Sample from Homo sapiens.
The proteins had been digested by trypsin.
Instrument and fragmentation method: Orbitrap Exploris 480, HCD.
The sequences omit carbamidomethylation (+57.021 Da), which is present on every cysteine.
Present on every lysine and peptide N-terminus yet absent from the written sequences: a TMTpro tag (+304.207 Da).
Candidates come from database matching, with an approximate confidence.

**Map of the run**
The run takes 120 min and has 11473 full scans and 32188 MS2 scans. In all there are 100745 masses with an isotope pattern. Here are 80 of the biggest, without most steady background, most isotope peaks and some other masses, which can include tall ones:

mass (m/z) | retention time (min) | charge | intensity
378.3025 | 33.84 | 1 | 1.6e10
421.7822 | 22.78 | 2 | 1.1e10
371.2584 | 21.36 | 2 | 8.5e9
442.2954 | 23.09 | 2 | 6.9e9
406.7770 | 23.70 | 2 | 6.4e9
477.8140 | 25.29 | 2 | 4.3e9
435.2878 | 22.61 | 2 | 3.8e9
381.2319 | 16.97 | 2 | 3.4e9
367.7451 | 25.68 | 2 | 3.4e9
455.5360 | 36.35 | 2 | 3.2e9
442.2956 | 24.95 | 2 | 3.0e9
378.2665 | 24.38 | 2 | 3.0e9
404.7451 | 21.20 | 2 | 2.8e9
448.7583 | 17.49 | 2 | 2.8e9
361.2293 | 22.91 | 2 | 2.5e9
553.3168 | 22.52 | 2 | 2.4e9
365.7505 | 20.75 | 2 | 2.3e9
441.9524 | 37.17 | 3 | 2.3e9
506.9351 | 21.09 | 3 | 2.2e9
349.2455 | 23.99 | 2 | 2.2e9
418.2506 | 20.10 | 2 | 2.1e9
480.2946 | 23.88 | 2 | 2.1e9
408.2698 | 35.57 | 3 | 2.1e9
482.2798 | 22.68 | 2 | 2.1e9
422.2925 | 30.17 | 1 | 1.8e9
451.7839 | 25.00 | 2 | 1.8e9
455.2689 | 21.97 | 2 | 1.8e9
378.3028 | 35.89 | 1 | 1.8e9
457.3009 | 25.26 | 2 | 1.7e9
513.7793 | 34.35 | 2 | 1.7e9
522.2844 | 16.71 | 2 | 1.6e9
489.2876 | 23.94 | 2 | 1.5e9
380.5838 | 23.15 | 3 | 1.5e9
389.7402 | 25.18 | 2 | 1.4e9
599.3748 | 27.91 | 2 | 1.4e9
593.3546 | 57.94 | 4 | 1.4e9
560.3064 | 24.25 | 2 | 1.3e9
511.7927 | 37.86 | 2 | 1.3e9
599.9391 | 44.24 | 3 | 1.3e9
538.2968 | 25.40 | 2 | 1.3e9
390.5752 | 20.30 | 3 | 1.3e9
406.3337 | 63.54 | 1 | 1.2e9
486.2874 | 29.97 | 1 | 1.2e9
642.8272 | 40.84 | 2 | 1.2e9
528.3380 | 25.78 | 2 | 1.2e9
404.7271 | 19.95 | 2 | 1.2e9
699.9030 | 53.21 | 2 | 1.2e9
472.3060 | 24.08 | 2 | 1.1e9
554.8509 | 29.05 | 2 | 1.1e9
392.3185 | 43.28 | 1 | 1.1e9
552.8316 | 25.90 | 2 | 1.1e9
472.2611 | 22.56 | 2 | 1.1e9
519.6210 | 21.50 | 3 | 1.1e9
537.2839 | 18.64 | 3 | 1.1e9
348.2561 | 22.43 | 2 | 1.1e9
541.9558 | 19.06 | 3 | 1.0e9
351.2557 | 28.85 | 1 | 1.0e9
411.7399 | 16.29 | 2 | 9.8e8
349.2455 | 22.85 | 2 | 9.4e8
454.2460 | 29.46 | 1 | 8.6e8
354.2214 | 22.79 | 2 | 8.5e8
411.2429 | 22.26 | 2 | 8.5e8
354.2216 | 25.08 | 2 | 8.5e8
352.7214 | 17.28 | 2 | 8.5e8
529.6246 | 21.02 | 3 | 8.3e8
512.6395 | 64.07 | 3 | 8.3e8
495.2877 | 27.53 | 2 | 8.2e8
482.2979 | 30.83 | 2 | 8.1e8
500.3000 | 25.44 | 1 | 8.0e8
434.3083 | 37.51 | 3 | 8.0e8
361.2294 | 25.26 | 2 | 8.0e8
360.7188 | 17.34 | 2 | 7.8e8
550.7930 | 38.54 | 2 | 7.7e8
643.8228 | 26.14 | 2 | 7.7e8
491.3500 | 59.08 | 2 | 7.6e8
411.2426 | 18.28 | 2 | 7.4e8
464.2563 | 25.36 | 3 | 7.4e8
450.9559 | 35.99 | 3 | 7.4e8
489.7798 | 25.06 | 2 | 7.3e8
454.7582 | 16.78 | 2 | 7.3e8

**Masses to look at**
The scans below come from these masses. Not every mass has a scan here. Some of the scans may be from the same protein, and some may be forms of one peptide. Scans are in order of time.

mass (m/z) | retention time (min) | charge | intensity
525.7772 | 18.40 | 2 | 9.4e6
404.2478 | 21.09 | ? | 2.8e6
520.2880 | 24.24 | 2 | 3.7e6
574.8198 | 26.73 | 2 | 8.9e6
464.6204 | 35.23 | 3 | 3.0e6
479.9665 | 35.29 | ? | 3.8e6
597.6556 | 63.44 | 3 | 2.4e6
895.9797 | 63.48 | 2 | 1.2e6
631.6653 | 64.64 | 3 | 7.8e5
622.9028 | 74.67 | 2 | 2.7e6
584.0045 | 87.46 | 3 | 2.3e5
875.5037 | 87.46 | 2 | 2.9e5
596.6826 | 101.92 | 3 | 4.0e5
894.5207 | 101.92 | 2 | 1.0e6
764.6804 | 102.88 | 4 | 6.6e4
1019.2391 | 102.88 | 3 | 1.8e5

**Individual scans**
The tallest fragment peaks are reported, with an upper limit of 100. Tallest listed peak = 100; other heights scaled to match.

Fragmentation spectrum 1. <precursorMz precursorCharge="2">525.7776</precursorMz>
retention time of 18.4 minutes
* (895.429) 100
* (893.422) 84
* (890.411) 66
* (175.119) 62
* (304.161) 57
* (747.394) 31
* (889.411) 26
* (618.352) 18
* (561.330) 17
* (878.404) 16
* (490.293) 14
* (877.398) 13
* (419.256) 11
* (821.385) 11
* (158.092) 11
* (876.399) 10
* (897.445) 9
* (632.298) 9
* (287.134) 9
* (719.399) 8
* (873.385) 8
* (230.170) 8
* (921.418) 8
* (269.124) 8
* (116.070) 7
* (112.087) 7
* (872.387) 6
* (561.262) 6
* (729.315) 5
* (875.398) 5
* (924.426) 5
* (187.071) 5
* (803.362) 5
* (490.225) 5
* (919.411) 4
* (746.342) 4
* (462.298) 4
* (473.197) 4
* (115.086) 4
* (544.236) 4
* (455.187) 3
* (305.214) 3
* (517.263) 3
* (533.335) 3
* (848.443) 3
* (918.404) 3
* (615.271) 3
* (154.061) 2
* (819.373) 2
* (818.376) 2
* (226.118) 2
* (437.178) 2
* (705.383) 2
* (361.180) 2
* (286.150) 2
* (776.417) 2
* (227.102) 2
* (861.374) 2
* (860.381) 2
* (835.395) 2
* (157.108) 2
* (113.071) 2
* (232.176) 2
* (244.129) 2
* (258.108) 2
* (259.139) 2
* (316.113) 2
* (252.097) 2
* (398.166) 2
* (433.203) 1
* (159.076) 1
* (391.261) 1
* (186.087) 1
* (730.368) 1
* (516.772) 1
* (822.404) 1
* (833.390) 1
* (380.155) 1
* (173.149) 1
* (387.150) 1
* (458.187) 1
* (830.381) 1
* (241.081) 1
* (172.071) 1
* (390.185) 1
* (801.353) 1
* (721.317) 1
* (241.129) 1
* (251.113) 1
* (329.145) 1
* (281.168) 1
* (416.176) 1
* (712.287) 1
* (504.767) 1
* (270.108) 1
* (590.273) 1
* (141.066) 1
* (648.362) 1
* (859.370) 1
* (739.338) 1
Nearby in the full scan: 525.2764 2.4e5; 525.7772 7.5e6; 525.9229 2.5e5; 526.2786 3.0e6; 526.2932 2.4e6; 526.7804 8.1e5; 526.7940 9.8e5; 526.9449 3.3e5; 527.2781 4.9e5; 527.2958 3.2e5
Candidate: NAAGEER
Conf.: secure
Competing matches: none
Peak annotations: y1 at 175.119; y2 at 304.161; b5 at 747.394; b4 at 618.352; b3 at 561.330; b2 at 490.293; b1 at 419.256; y1-NH3 at 158.092; y6 at 632.298; y2-NH3 at 287.134; a5 at 719.399; immonium R-NH3 at 112.087; y5 at 561.262; y4 at 490.225; a2 at 462.298; y4-NH3 at 473.197; y5-NH3 at 544.236; whole tag at 305.214; precursor-NH3++ at 517.263; a3 at 533.335; y6-NH3 at 615.271; y2-H2O at 286.150; y1-H2O at 157.108; internal AGE at 258.108; internal GEE at 316.113; y3 at 433.203; a1 at 391.261; b5-NH3 at 730.368; precursor-H2O++ at 516.772; internal AGEE at 387.150; internal AAGE at 329.145; y3-NH3 at 416.176

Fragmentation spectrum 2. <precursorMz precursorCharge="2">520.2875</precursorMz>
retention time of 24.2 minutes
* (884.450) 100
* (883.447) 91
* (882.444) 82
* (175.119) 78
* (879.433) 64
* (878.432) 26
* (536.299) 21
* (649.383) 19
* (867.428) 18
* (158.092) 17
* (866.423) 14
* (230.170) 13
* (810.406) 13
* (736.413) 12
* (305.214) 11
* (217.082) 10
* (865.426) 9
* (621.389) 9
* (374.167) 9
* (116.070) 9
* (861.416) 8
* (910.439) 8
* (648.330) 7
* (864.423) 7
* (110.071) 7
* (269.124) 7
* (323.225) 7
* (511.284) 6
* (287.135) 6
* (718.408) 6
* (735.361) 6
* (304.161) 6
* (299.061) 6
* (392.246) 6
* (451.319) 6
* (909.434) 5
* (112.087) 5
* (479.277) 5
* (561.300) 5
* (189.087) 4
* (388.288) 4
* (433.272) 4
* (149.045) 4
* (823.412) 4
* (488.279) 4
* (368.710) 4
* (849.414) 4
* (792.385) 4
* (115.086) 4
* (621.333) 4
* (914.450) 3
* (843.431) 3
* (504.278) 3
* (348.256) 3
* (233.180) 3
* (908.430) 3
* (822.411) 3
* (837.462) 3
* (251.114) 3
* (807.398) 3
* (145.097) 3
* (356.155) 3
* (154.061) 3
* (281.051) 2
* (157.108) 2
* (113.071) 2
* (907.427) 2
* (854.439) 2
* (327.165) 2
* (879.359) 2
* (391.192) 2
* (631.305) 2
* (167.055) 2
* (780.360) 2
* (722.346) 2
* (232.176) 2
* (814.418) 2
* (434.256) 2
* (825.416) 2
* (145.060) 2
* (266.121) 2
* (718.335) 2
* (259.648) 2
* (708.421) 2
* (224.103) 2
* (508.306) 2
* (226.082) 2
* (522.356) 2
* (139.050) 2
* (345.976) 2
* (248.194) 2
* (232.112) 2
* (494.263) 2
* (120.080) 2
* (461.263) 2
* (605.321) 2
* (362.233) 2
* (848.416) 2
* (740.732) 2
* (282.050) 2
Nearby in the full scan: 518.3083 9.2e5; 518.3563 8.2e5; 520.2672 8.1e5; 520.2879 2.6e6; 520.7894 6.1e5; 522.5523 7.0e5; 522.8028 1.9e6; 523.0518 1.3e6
Candidate: SSGLSER
Conf.: secure
Competing matches: none
Peak annotations: y1 at 175.119; b3 at 536.299; b4 at 649.383; y1-NH3 at 158.092; b5 at 736.413; whole tag at 305.214; a4 at 621.389; y3-NH3 at 374.167; y6 at 648.330; precursor-H2O++ at 511.284; y2-NH3 at 287.135; b5-H2O at 718.408; y2 at 304.161; b1 at 392.246; immonium R-NH3 at 112.087; b2 at 479.277; y5 at 561.300; y4 at 504.278; y1-H2O at 157.108; y3 at 391.192; y6-NH3 at 631.305; a5 at 708.421; a3 at 508.306; b2-H2O at 461.263

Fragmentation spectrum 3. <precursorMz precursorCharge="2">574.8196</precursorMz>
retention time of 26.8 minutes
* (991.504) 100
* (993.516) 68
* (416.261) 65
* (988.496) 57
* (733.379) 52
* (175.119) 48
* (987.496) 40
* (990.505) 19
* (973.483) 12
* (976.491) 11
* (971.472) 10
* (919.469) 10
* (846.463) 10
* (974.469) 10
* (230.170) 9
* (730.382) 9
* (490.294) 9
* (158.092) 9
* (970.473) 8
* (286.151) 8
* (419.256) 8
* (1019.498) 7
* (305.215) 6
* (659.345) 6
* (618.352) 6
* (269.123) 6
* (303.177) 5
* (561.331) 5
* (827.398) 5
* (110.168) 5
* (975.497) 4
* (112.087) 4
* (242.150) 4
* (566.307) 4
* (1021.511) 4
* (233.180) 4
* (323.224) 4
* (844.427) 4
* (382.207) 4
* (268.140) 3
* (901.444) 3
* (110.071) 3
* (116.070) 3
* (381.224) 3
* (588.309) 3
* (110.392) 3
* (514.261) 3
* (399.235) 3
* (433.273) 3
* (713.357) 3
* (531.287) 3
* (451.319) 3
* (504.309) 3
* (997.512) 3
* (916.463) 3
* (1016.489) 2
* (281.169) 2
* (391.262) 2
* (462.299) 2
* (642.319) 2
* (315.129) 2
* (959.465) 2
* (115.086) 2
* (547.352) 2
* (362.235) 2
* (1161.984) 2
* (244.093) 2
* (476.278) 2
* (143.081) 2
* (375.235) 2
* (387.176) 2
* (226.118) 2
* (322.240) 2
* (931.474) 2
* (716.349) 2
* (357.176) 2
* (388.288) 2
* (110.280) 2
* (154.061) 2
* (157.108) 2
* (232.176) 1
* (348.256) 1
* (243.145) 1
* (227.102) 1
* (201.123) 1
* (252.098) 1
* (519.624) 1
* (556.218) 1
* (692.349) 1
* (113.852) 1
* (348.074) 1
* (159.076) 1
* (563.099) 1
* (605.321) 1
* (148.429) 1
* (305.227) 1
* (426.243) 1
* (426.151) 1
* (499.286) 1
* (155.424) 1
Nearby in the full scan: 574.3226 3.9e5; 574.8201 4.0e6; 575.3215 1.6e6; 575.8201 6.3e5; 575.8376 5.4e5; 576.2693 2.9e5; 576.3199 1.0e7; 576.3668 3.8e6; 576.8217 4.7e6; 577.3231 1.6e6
Candidate: NAAGDLQR
Conf.: secure
Competing matches: none
Peak annotations: y3 at 416.261; b5 at 733.379; y1 at 175.119; b6 at 846.463; y7 at 730.382; b2 at 490.294; y1-NH3 at 158.092; y2-NH3 at 286.151; b1 at 419.256; whole tag at 305.215; y6 at 659.345; b4 at 618.352; y2 at 303.177; b3 at 561.331; immonium R-NH3 at 112.087; precursor-NH3++ at 566.307; y5 at 588.309; y4-NH3 at 514.261; y3-NH3 at 399.235; y7-NH3 at 713.357; y4 at 531.287; a1 at 391.262; a2 at 462.299; y6-NH3 at 642.319; internal AAGD at 315.129; internal AGD at 244.093; b5-NH3 at 716.349; internal DLQ at 357.176; y1-H2O at 157.108

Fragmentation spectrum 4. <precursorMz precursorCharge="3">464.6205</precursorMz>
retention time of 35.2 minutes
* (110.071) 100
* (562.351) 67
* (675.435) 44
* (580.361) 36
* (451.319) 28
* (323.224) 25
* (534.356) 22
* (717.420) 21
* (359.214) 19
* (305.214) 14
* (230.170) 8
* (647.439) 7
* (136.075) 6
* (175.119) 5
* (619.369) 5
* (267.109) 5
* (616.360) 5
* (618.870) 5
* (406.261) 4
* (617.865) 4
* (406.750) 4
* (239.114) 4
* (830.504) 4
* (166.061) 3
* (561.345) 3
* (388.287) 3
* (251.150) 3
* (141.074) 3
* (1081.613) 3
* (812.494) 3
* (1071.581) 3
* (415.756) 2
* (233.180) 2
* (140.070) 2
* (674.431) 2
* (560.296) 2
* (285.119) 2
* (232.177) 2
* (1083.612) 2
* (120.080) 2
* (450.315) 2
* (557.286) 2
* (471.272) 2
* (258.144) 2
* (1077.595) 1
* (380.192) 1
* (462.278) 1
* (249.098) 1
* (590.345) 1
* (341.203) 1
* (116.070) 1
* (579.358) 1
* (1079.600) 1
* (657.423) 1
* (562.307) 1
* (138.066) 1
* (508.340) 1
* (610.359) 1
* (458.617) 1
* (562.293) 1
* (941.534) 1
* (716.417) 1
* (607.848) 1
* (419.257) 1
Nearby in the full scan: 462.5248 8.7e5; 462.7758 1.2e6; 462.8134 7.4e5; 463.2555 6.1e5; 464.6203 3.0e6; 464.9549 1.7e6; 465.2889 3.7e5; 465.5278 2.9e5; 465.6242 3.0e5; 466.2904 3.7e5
Candidate: TGVIHEK
Conf.: secure
Competing matches: none
Peak annotations: immonium H at 110.071; b3 at 562.351; b4 at 675.435; y2 at 580.361; y1 at 451.319; a3 at 534.356; y3 at 717.420; y3++ at 359.214; whole tag at 305.214; a4 at 647.439; internal HE at 267.109; b1 at 406.261; b5++ at 406.750; internal HE-CO at 239.114; y4 at 830.504; internal IH at 251.150; b5 at 812.494; y4++ at 415.756; b6++ at 471.272; internal IHE at 380.192; internal HE-H2O at 249.098; b4-H2O at 657.423; precursor-H2O+++ at 458.617; b6 at 941.534

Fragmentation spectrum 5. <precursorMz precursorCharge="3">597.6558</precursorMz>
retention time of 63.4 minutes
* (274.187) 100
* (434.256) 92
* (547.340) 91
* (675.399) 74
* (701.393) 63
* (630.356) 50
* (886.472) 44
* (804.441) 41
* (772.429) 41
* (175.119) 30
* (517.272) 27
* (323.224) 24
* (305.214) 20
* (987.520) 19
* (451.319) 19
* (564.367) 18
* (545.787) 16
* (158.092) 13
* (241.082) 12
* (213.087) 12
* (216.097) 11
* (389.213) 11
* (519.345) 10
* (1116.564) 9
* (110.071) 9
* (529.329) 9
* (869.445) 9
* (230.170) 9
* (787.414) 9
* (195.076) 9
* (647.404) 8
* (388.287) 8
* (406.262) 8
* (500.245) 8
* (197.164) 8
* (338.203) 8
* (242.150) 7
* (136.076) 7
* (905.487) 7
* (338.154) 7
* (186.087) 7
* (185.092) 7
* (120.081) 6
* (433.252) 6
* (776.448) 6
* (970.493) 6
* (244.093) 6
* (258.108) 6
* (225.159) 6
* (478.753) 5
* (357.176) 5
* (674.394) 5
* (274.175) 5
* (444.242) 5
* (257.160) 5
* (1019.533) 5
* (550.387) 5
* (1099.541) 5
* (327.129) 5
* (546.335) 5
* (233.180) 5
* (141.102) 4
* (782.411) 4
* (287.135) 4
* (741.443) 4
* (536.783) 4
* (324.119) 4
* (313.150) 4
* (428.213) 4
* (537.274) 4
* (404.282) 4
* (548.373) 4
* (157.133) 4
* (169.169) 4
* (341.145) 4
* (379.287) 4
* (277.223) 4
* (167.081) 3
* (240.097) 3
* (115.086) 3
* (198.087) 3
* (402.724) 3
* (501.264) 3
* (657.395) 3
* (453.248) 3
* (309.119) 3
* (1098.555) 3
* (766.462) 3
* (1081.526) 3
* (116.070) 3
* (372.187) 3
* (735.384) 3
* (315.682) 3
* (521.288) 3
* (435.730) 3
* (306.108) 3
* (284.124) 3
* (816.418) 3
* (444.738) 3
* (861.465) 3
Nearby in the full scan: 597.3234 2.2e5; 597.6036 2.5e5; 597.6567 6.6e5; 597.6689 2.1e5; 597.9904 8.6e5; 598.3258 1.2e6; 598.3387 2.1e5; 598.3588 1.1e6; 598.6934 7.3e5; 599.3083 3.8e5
Candidate: ELQETNAALQDVR
Conf.: secure
Competing matches: none
Peak annotations: y2 at 274.187; b1 at 434.256; b2 at 547.340; b3 at 675.399; y6 at 701.393; y5 at 630.356; y8 at 886.472; b4 at 804.441; y7 at 772.429; y1 at 175.119; y4 at 517.272; whole tag at 305.214; y9 at 987.520; y1-NH3 at 158.092; internal TN at 216.097; y3 at 389.213; a2 at 519.345; y10 at 1116.564; b2-H2O at 529.329; y8-NH3 at 869.445; b4-NH3 at 787.414; a3 at 647.404; a1 at 406.262; y4-NH3 at 500.245; internal LQ at 242.150; b5 at 905.487; internal NA at 186.087; a4 at 776.448; y9-NH3 at 970.493; internal QD at 244.093; internal QE at 258.108; internal LQD at 357.176; y2-NH3 at 257.160; b6 at 1019.533; y10-NH3 at 1099.541; internal TNA at 287.135; internal ALQD at 428.213; internal QE-H2O at 240.097; internal TN-H2O at 198.087; y10-H2O at 1098.555; y3-NH3 at 372.187; y5++ at 315.682

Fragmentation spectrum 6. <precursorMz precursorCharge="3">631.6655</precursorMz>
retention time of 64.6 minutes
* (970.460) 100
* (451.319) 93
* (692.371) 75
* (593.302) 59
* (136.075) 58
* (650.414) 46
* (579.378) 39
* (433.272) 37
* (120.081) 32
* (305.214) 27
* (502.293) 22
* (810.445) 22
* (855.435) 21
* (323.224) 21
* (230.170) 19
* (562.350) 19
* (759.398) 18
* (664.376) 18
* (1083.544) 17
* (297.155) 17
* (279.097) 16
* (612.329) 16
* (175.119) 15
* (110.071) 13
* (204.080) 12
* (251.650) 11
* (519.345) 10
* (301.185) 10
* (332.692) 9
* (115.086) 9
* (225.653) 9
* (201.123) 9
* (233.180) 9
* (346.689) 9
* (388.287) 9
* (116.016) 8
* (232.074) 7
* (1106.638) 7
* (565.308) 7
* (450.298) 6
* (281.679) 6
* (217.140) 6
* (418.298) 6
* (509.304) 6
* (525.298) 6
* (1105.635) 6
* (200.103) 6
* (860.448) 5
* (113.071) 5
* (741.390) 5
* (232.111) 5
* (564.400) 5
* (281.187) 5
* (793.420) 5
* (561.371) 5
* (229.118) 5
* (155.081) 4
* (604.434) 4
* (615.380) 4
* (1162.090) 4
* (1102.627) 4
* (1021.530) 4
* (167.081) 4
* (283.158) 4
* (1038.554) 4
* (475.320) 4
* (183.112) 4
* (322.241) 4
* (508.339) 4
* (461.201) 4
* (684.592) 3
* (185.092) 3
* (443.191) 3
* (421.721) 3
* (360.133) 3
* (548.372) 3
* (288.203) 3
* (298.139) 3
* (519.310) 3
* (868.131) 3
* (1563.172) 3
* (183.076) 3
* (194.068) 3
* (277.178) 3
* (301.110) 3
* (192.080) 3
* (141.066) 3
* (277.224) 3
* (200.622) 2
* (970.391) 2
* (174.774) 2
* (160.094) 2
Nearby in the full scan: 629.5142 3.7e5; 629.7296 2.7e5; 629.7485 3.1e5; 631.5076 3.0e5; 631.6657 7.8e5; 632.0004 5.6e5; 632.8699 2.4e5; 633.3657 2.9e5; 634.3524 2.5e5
Candidate: QCVYDLCAQK
Conf.: secure
Competing matches: none
Peak annotations: b5 at 970.460; y1 at 451.319; b3 at 692.371; b2 at 593.302; immonium Y at 136.075; y3 at 650.414; y2 at 579.378; b1 at 433.272; whole tag at 305.214; y4 at 810.445; b4 at 855.435; y2-NH3 at 562.350; a3 at 664.376; b6 at 1083.544; internal YD at 279.097; internal CA-CO at 204.080; internal DL-CO at 201.123; internal CA at 232.074; a2 at 565.308; y2-NH3++ at 281.679; internal AQ at 200.103; y4-NH3 at 793.420; y2-H2O at 561.371; internal DL at 229.118; y6-NH3 at 1021.530; y6 at 1038.554; internal CAQ at 360.133

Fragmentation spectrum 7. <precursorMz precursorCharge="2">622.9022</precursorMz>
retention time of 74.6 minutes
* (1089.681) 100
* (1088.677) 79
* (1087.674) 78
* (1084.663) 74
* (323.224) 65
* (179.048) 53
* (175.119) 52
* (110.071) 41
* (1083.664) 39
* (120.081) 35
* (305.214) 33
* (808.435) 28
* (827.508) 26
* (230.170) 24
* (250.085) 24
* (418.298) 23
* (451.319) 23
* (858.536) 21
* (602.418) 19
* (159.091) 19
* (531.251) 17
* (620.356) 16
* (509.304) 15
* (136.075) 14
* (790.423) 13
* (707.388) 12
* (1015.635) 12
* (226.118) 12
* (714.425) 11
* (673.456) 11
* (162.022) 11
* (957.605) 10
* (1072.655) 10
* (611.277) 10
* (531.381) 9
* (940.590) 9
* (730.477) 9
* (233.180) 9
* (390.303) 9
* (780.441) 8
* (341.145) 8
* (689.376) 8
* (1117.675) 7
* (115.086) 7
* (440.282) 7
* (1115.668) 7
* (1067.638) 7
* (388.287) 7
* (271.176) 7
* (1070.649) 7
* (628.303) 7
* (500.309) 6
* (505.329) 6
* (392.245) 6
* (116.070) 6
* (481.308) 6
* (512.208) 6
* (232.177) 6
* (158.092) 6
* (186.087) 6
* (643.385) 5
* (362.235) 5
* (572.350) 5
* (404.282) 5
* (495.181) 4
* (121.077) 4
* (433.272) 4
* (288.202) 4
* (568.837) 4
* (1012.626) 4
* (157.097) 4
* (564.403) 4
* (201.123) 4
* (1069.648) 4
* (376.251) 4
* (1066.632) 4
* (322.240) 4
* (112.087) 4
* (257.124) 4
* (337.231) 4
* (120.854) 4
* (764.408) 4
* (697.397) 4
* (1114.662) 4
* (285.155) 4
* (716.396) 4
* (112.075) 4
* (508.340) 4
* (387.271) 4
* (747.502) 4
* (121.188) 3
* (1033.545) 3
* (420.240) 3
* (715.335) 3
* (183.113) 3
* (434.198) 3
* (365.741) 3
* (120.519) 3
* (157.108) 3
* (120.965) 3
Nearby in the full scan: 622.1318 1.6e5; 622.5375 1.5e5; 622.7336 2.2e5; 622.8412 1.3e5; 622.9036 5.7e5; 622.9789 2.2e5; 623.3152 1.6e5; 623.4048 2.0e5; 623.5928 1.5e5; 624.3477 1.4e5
Candidate: LLAAGQVIR
Conf.: secure
Competing matches: none
Peak annotations: y1 at 175.119; whole tag at 305.214; y8 at 827.508; b1 at 418.298; b6 at 858.536; b3 at 602.418; y7 at 714.425; b4 at 673.456; b7 at 957.605; b2 at 531.381; b5 at 730.477; a1 at 390.303; y2-NH3 at 271.176; y1-NH3 at 158.092; y6 at 643.385; y5 at 572.350; y2 at 288.202; immonium R-NH3 at 112.087; y7-NH3 at 697.397; y3 at 387.271; y1-H2O at 157.108

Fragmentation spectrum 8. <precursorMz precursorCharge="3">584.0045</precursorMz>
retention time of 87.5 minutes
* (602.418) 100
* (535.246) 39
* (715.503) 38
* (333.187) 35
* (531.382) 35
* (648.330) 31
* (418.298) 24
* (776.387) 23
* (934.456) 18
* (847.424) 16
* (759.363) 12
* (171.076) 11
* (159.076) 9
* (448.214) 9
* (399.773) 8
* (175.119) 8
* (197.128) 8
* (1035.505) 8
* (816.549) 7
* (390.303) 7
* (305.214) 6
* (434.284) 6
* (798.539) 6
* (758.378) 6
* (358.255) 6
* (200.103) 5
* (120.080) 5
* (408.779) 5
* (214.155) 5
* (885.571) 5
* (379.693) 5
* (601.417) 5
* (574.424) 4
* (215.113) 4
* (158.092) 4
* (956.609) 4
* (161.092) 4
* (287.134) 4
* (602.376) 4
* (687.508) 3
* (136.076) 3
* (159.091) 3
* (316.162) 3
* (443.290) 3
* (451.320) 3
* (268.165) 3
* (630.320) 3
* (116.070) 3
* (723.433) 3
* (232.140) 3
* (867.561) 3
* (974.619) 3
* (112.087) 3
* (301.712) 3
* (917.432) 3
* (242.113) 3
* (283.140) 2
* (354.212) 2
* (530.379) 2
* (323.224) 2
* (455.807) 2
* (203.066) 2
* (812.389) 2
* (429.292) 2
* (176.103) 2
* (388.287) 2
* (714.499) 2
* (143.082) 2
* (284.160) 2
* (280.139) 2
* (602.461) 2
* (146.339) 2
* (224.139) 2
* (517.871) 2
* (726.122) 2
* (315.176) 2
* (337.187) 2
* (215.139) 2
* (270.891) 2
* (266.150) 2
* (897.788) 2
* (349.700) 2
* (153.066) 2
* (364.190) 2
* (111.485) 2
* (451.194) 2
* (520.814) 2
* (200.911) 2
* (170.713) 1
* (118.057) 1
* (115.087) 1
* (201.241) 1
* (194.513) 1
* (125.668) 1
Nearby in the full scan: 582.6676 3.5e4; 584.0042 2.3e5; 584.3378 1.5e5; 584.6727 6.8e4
Candidate: ILALTSAQISDTGR
Conf.: secure
Competing matches: none
Peak annotations: b3 at 602.418; y5 at 535.246; b4 at 715.503; y3 at 333.187; b2 at 531.382; y6 at 648.330; b1 at 418.298; y7 at 776.387; y9 at 934.456; y8 at 847.424; y7-NH3 at 759.363; internal SA at 159.076; y4 at 448.214; y1 at 175.119; internal LT-H2O at 197.128; y10 at 1035.505; b5 at 816.549; a1 at 390.303; whole tag at 305.214; b5-H2O at 798.539; y7-H2O at 758.378; internal AQ at 200.103; b6-H2O at 885.571; y7-H2O++ at 379.693; a3 at 574.424; y2-NH3 at 215.113; y1-NH3 at 158.092; b7-H2O at 956.609; internal SAQ at 287.134; a4 at 687.508; y3-NH3 at 316.162; y6-H2O at 630.320; y2 at 232.140; b7 at 974.619; immonium R-NH3 at 112.087; y9-NH3 at 917.432; internal SD at 203.066; y3-H2O at 315.176; internal LT at 215.139

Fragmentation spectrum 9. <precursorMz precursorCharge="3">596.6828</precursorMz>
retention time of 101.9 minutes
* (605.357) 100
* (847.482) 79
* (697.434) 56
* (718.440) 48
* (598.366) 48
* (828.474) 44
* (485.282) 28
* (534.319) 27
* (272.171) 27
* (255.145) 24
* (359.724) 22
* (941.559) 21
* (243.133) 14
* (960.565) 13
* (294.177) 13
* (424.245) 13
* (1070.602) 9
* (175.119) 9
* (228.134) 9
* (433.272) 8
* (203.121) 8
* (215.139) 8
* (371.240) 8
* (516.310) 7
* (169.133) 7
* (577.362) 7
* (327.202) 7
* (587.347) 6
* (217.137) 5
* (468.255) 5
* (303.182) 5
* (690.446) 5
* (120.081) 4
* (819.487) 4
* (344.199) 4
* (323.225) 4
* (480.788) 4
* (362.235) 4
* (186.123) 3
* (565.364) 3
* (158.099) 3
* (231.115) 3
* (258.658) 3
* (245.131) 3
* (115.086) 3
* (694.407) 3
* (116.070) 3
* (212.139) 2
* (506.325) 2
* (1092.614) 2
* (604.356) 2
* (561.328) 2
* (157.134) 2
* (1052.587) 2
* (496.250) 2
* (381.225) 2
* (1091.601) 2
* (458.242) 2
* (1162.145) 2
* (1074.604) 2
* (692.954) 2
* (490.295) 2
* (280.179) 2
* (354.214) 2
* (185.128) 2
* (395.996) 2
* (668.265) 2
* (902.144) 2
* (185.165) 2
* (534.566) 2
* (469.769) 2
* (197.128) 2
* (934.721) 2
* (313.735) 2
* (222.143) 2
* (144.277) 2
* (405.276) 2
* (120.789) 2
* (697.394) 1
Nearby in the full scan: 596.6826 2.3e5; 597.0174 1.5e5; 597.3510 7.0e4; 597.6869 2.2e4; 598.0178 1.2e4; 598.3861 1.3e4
Candidate: GATALELMVLNVPR
Conf.: secure
Competing matches: none
Peak annotations: b4 at 605.357; b6 at 847.482; y6 at 697.434; b5 at 718.440; y5 at 598.366; y7 at 828.474; y4 at 485.282; b3 at 534.319; y2 at 272.171; y2-NH3 at 255.145; y8 at 941.559; internal LE at 243.133; b7 at 960.565; y9 at 1070.602; y1 at 175.119; internal LN at 228.134; b2 at 433.272; internal MV-CO at 203.121; internal LE-CO at 215.139; y3 at 371.240; b3-H2O at 516.310; internal VP-CO at 169.133; a4 at 577.362; internal VLN at 327.202; b4-H2O at 587.347; internal LM-CO at 217.137; y4-NH3 at 468.255; a5 at 690.446; a6 at 819.487; internal LMV at 344.199; b1 at 362.235; y3++ at 186.123; internal MV at 231.115; internal LM at 245.131; a3 at 506.325; b8 iso1 at 1092.614; internal AL-CO at 157.134; y9-H2O at 1052.587; b8 at 1091.601; internal MVLN at 458.242; y3-NH3 at 354.214; internal AL at 185.128; internal VP at 197.128; a2 at 405.276

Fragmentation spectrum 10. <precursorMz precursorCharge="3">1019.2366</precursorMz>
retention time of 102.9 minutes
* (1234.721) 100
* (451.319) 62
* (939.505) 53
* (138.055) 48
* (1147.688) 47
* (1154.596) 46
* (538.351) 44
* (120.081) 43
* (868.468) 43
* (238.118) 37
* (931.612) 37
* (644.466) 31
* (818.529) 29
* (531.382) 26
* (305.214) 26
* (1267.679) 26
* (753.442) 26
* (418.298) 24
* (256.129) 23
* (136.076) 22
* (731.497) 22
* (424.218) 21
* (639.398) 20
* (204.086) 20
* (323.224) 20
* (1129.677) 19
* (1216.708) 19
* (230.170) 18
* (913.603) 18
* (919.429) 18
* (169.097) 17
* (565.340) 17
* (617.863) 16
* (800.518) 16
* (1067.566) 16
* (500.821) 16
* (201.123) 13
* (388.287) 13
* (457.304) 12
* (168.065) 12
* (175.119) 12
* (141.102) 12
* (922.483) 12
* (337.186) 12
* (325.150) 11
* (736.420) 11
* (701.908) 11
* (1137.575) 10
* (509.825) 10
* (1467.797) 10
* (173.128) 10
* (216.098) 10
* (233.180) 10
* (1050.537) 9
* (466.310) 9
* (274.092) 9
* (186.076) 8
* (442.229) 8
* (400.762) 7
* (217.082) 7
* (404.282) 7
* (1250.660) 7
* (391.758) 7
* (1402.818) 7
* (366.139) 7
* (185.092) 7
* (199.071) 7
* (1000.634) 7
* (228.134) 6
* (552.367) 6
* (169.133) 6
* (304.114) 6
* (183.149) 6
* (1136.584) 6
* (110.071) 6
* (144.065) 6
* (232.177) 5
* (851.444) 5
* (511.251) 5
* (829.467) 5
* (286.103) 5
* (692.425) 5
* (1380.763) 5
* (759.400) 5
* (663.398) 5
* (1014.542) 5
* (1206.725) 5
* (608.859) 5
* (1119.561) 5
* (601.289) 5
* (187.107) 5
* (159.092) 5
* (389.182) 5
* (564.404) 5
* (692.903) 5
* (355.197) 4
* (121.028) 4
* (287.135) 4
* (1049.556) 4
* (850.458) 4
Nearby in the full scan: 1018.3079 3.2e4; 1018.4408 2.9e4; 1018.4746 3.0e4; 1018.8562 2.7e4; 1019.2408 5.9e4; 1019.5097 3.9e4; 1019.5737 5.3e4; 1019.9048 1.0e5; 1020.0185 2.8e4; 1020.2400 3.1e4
Candidate: LLISSLSESPASVSILSQADNTSK
Conf.: secure
Competing matches: none
Peak annotations: b9 at 1234.721; y1 at 451.319; y6 at 939.505; b8 at 1147.688; y8 at 1154.596; y2 at 538.351; y5 at 868.468; internal SPA-H2O at 238.118; b6 at 931.612; b3 at 644.466; b5 at 818.529; b2 at 531.382; whole tag at 305.214; y9 at 1267.679; y4 at 753.442; b1 at 418.298; internal SPA at 256.129; b4 at 731.497; y3 at 639.398; b8-H2O at 1129.677; b9-H2O at 1216.708; b6-H2O at 913.603; internal PA at 169.097; b5-H2O at 800.518; y7 at 1067.566; internal IS at 201.123; internal PA-CO at 141.102; y6-NH3 at 922.483; y4-NH3 at 736.420; y8-NH3 at 1137.575; y11 at 1467.797; internal IS-CO at 173.128; internal SQ at 216.098; y7-NH3 at 1050.537; internal PASVS at 442.229; internal SE at 217.082; y9-NH3 at 1250.660; b11 at 1402.818; internal SP at 185.092; internal SE-H2O at 199.071; b7-H2O at 1000.634; internal SES at 304.114; y8-H2O at 1136.584; y5-NH3 at 851.444; internal SES-H2O at 286.103; y10 at 1380.763; a9 at 1206.725; internal SV at 187.107; internal PASV at 355.197; internal SQA at 287.135; y7-H2O at 1049.556; y5-H2O at 850.458

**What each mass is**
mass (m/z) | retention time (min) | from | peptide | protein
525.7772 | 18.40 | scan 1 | NAAGEER | HMCN1
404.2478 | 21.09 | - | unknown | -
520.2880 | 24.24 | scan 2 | SSGLSER | HMCN1 (or a close relative)
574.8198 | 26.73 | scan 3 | NAAGDLQR | FCGBP
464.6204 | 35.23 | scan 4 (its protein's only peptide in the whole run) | TGVIHEK | PRRC1 (rests on one peptide)
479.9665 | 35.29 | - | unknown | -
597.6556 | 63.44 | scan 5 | ELQETNAALQDVR | COMP
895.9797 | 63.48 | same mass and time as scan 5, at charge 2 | ELQETNAALQDVR | COMP
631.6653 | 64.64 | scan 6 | QCVYDLCAQK | FCGBP
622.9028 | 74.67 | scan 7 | LLAAGQVIR | HMCN1
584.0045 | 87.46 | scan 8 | ILALTSAQISDTGR | HMCN1
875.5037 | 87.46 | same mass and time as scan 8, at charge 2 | ILALTSAQISDTGR | HMCN1
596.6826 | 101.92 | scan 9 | GATALELMVLNVPR | F7
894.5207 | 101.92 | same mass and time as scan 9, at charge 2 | GATALELMVLNVPR | F7
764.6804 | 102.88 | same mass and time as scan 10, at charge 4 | LLISSLSESPASVSILSQADNTSK | FCGBP
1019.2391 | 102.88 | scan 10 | LLISSLSESPASVSILSQADNTSK | FCGBP

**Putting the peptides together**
- Scans 1, 2, 7 and 8: 4 peptides of Hemicentin-1 (HMCN1, Q96RW7). These scans cover residues 1830-1836, 2067-2080, 2461-2467 and 3391-3399 of its 5635 residues. 1 of the peptides could also come from a close relative.
- Scans 3, 6 and 10: 3 peptides of IgGFc-binding protein (FCGBP, Q9Y6R7). These scans cover residues 55-78, 4902-4909 and 5075-5084 of its 5405 residues.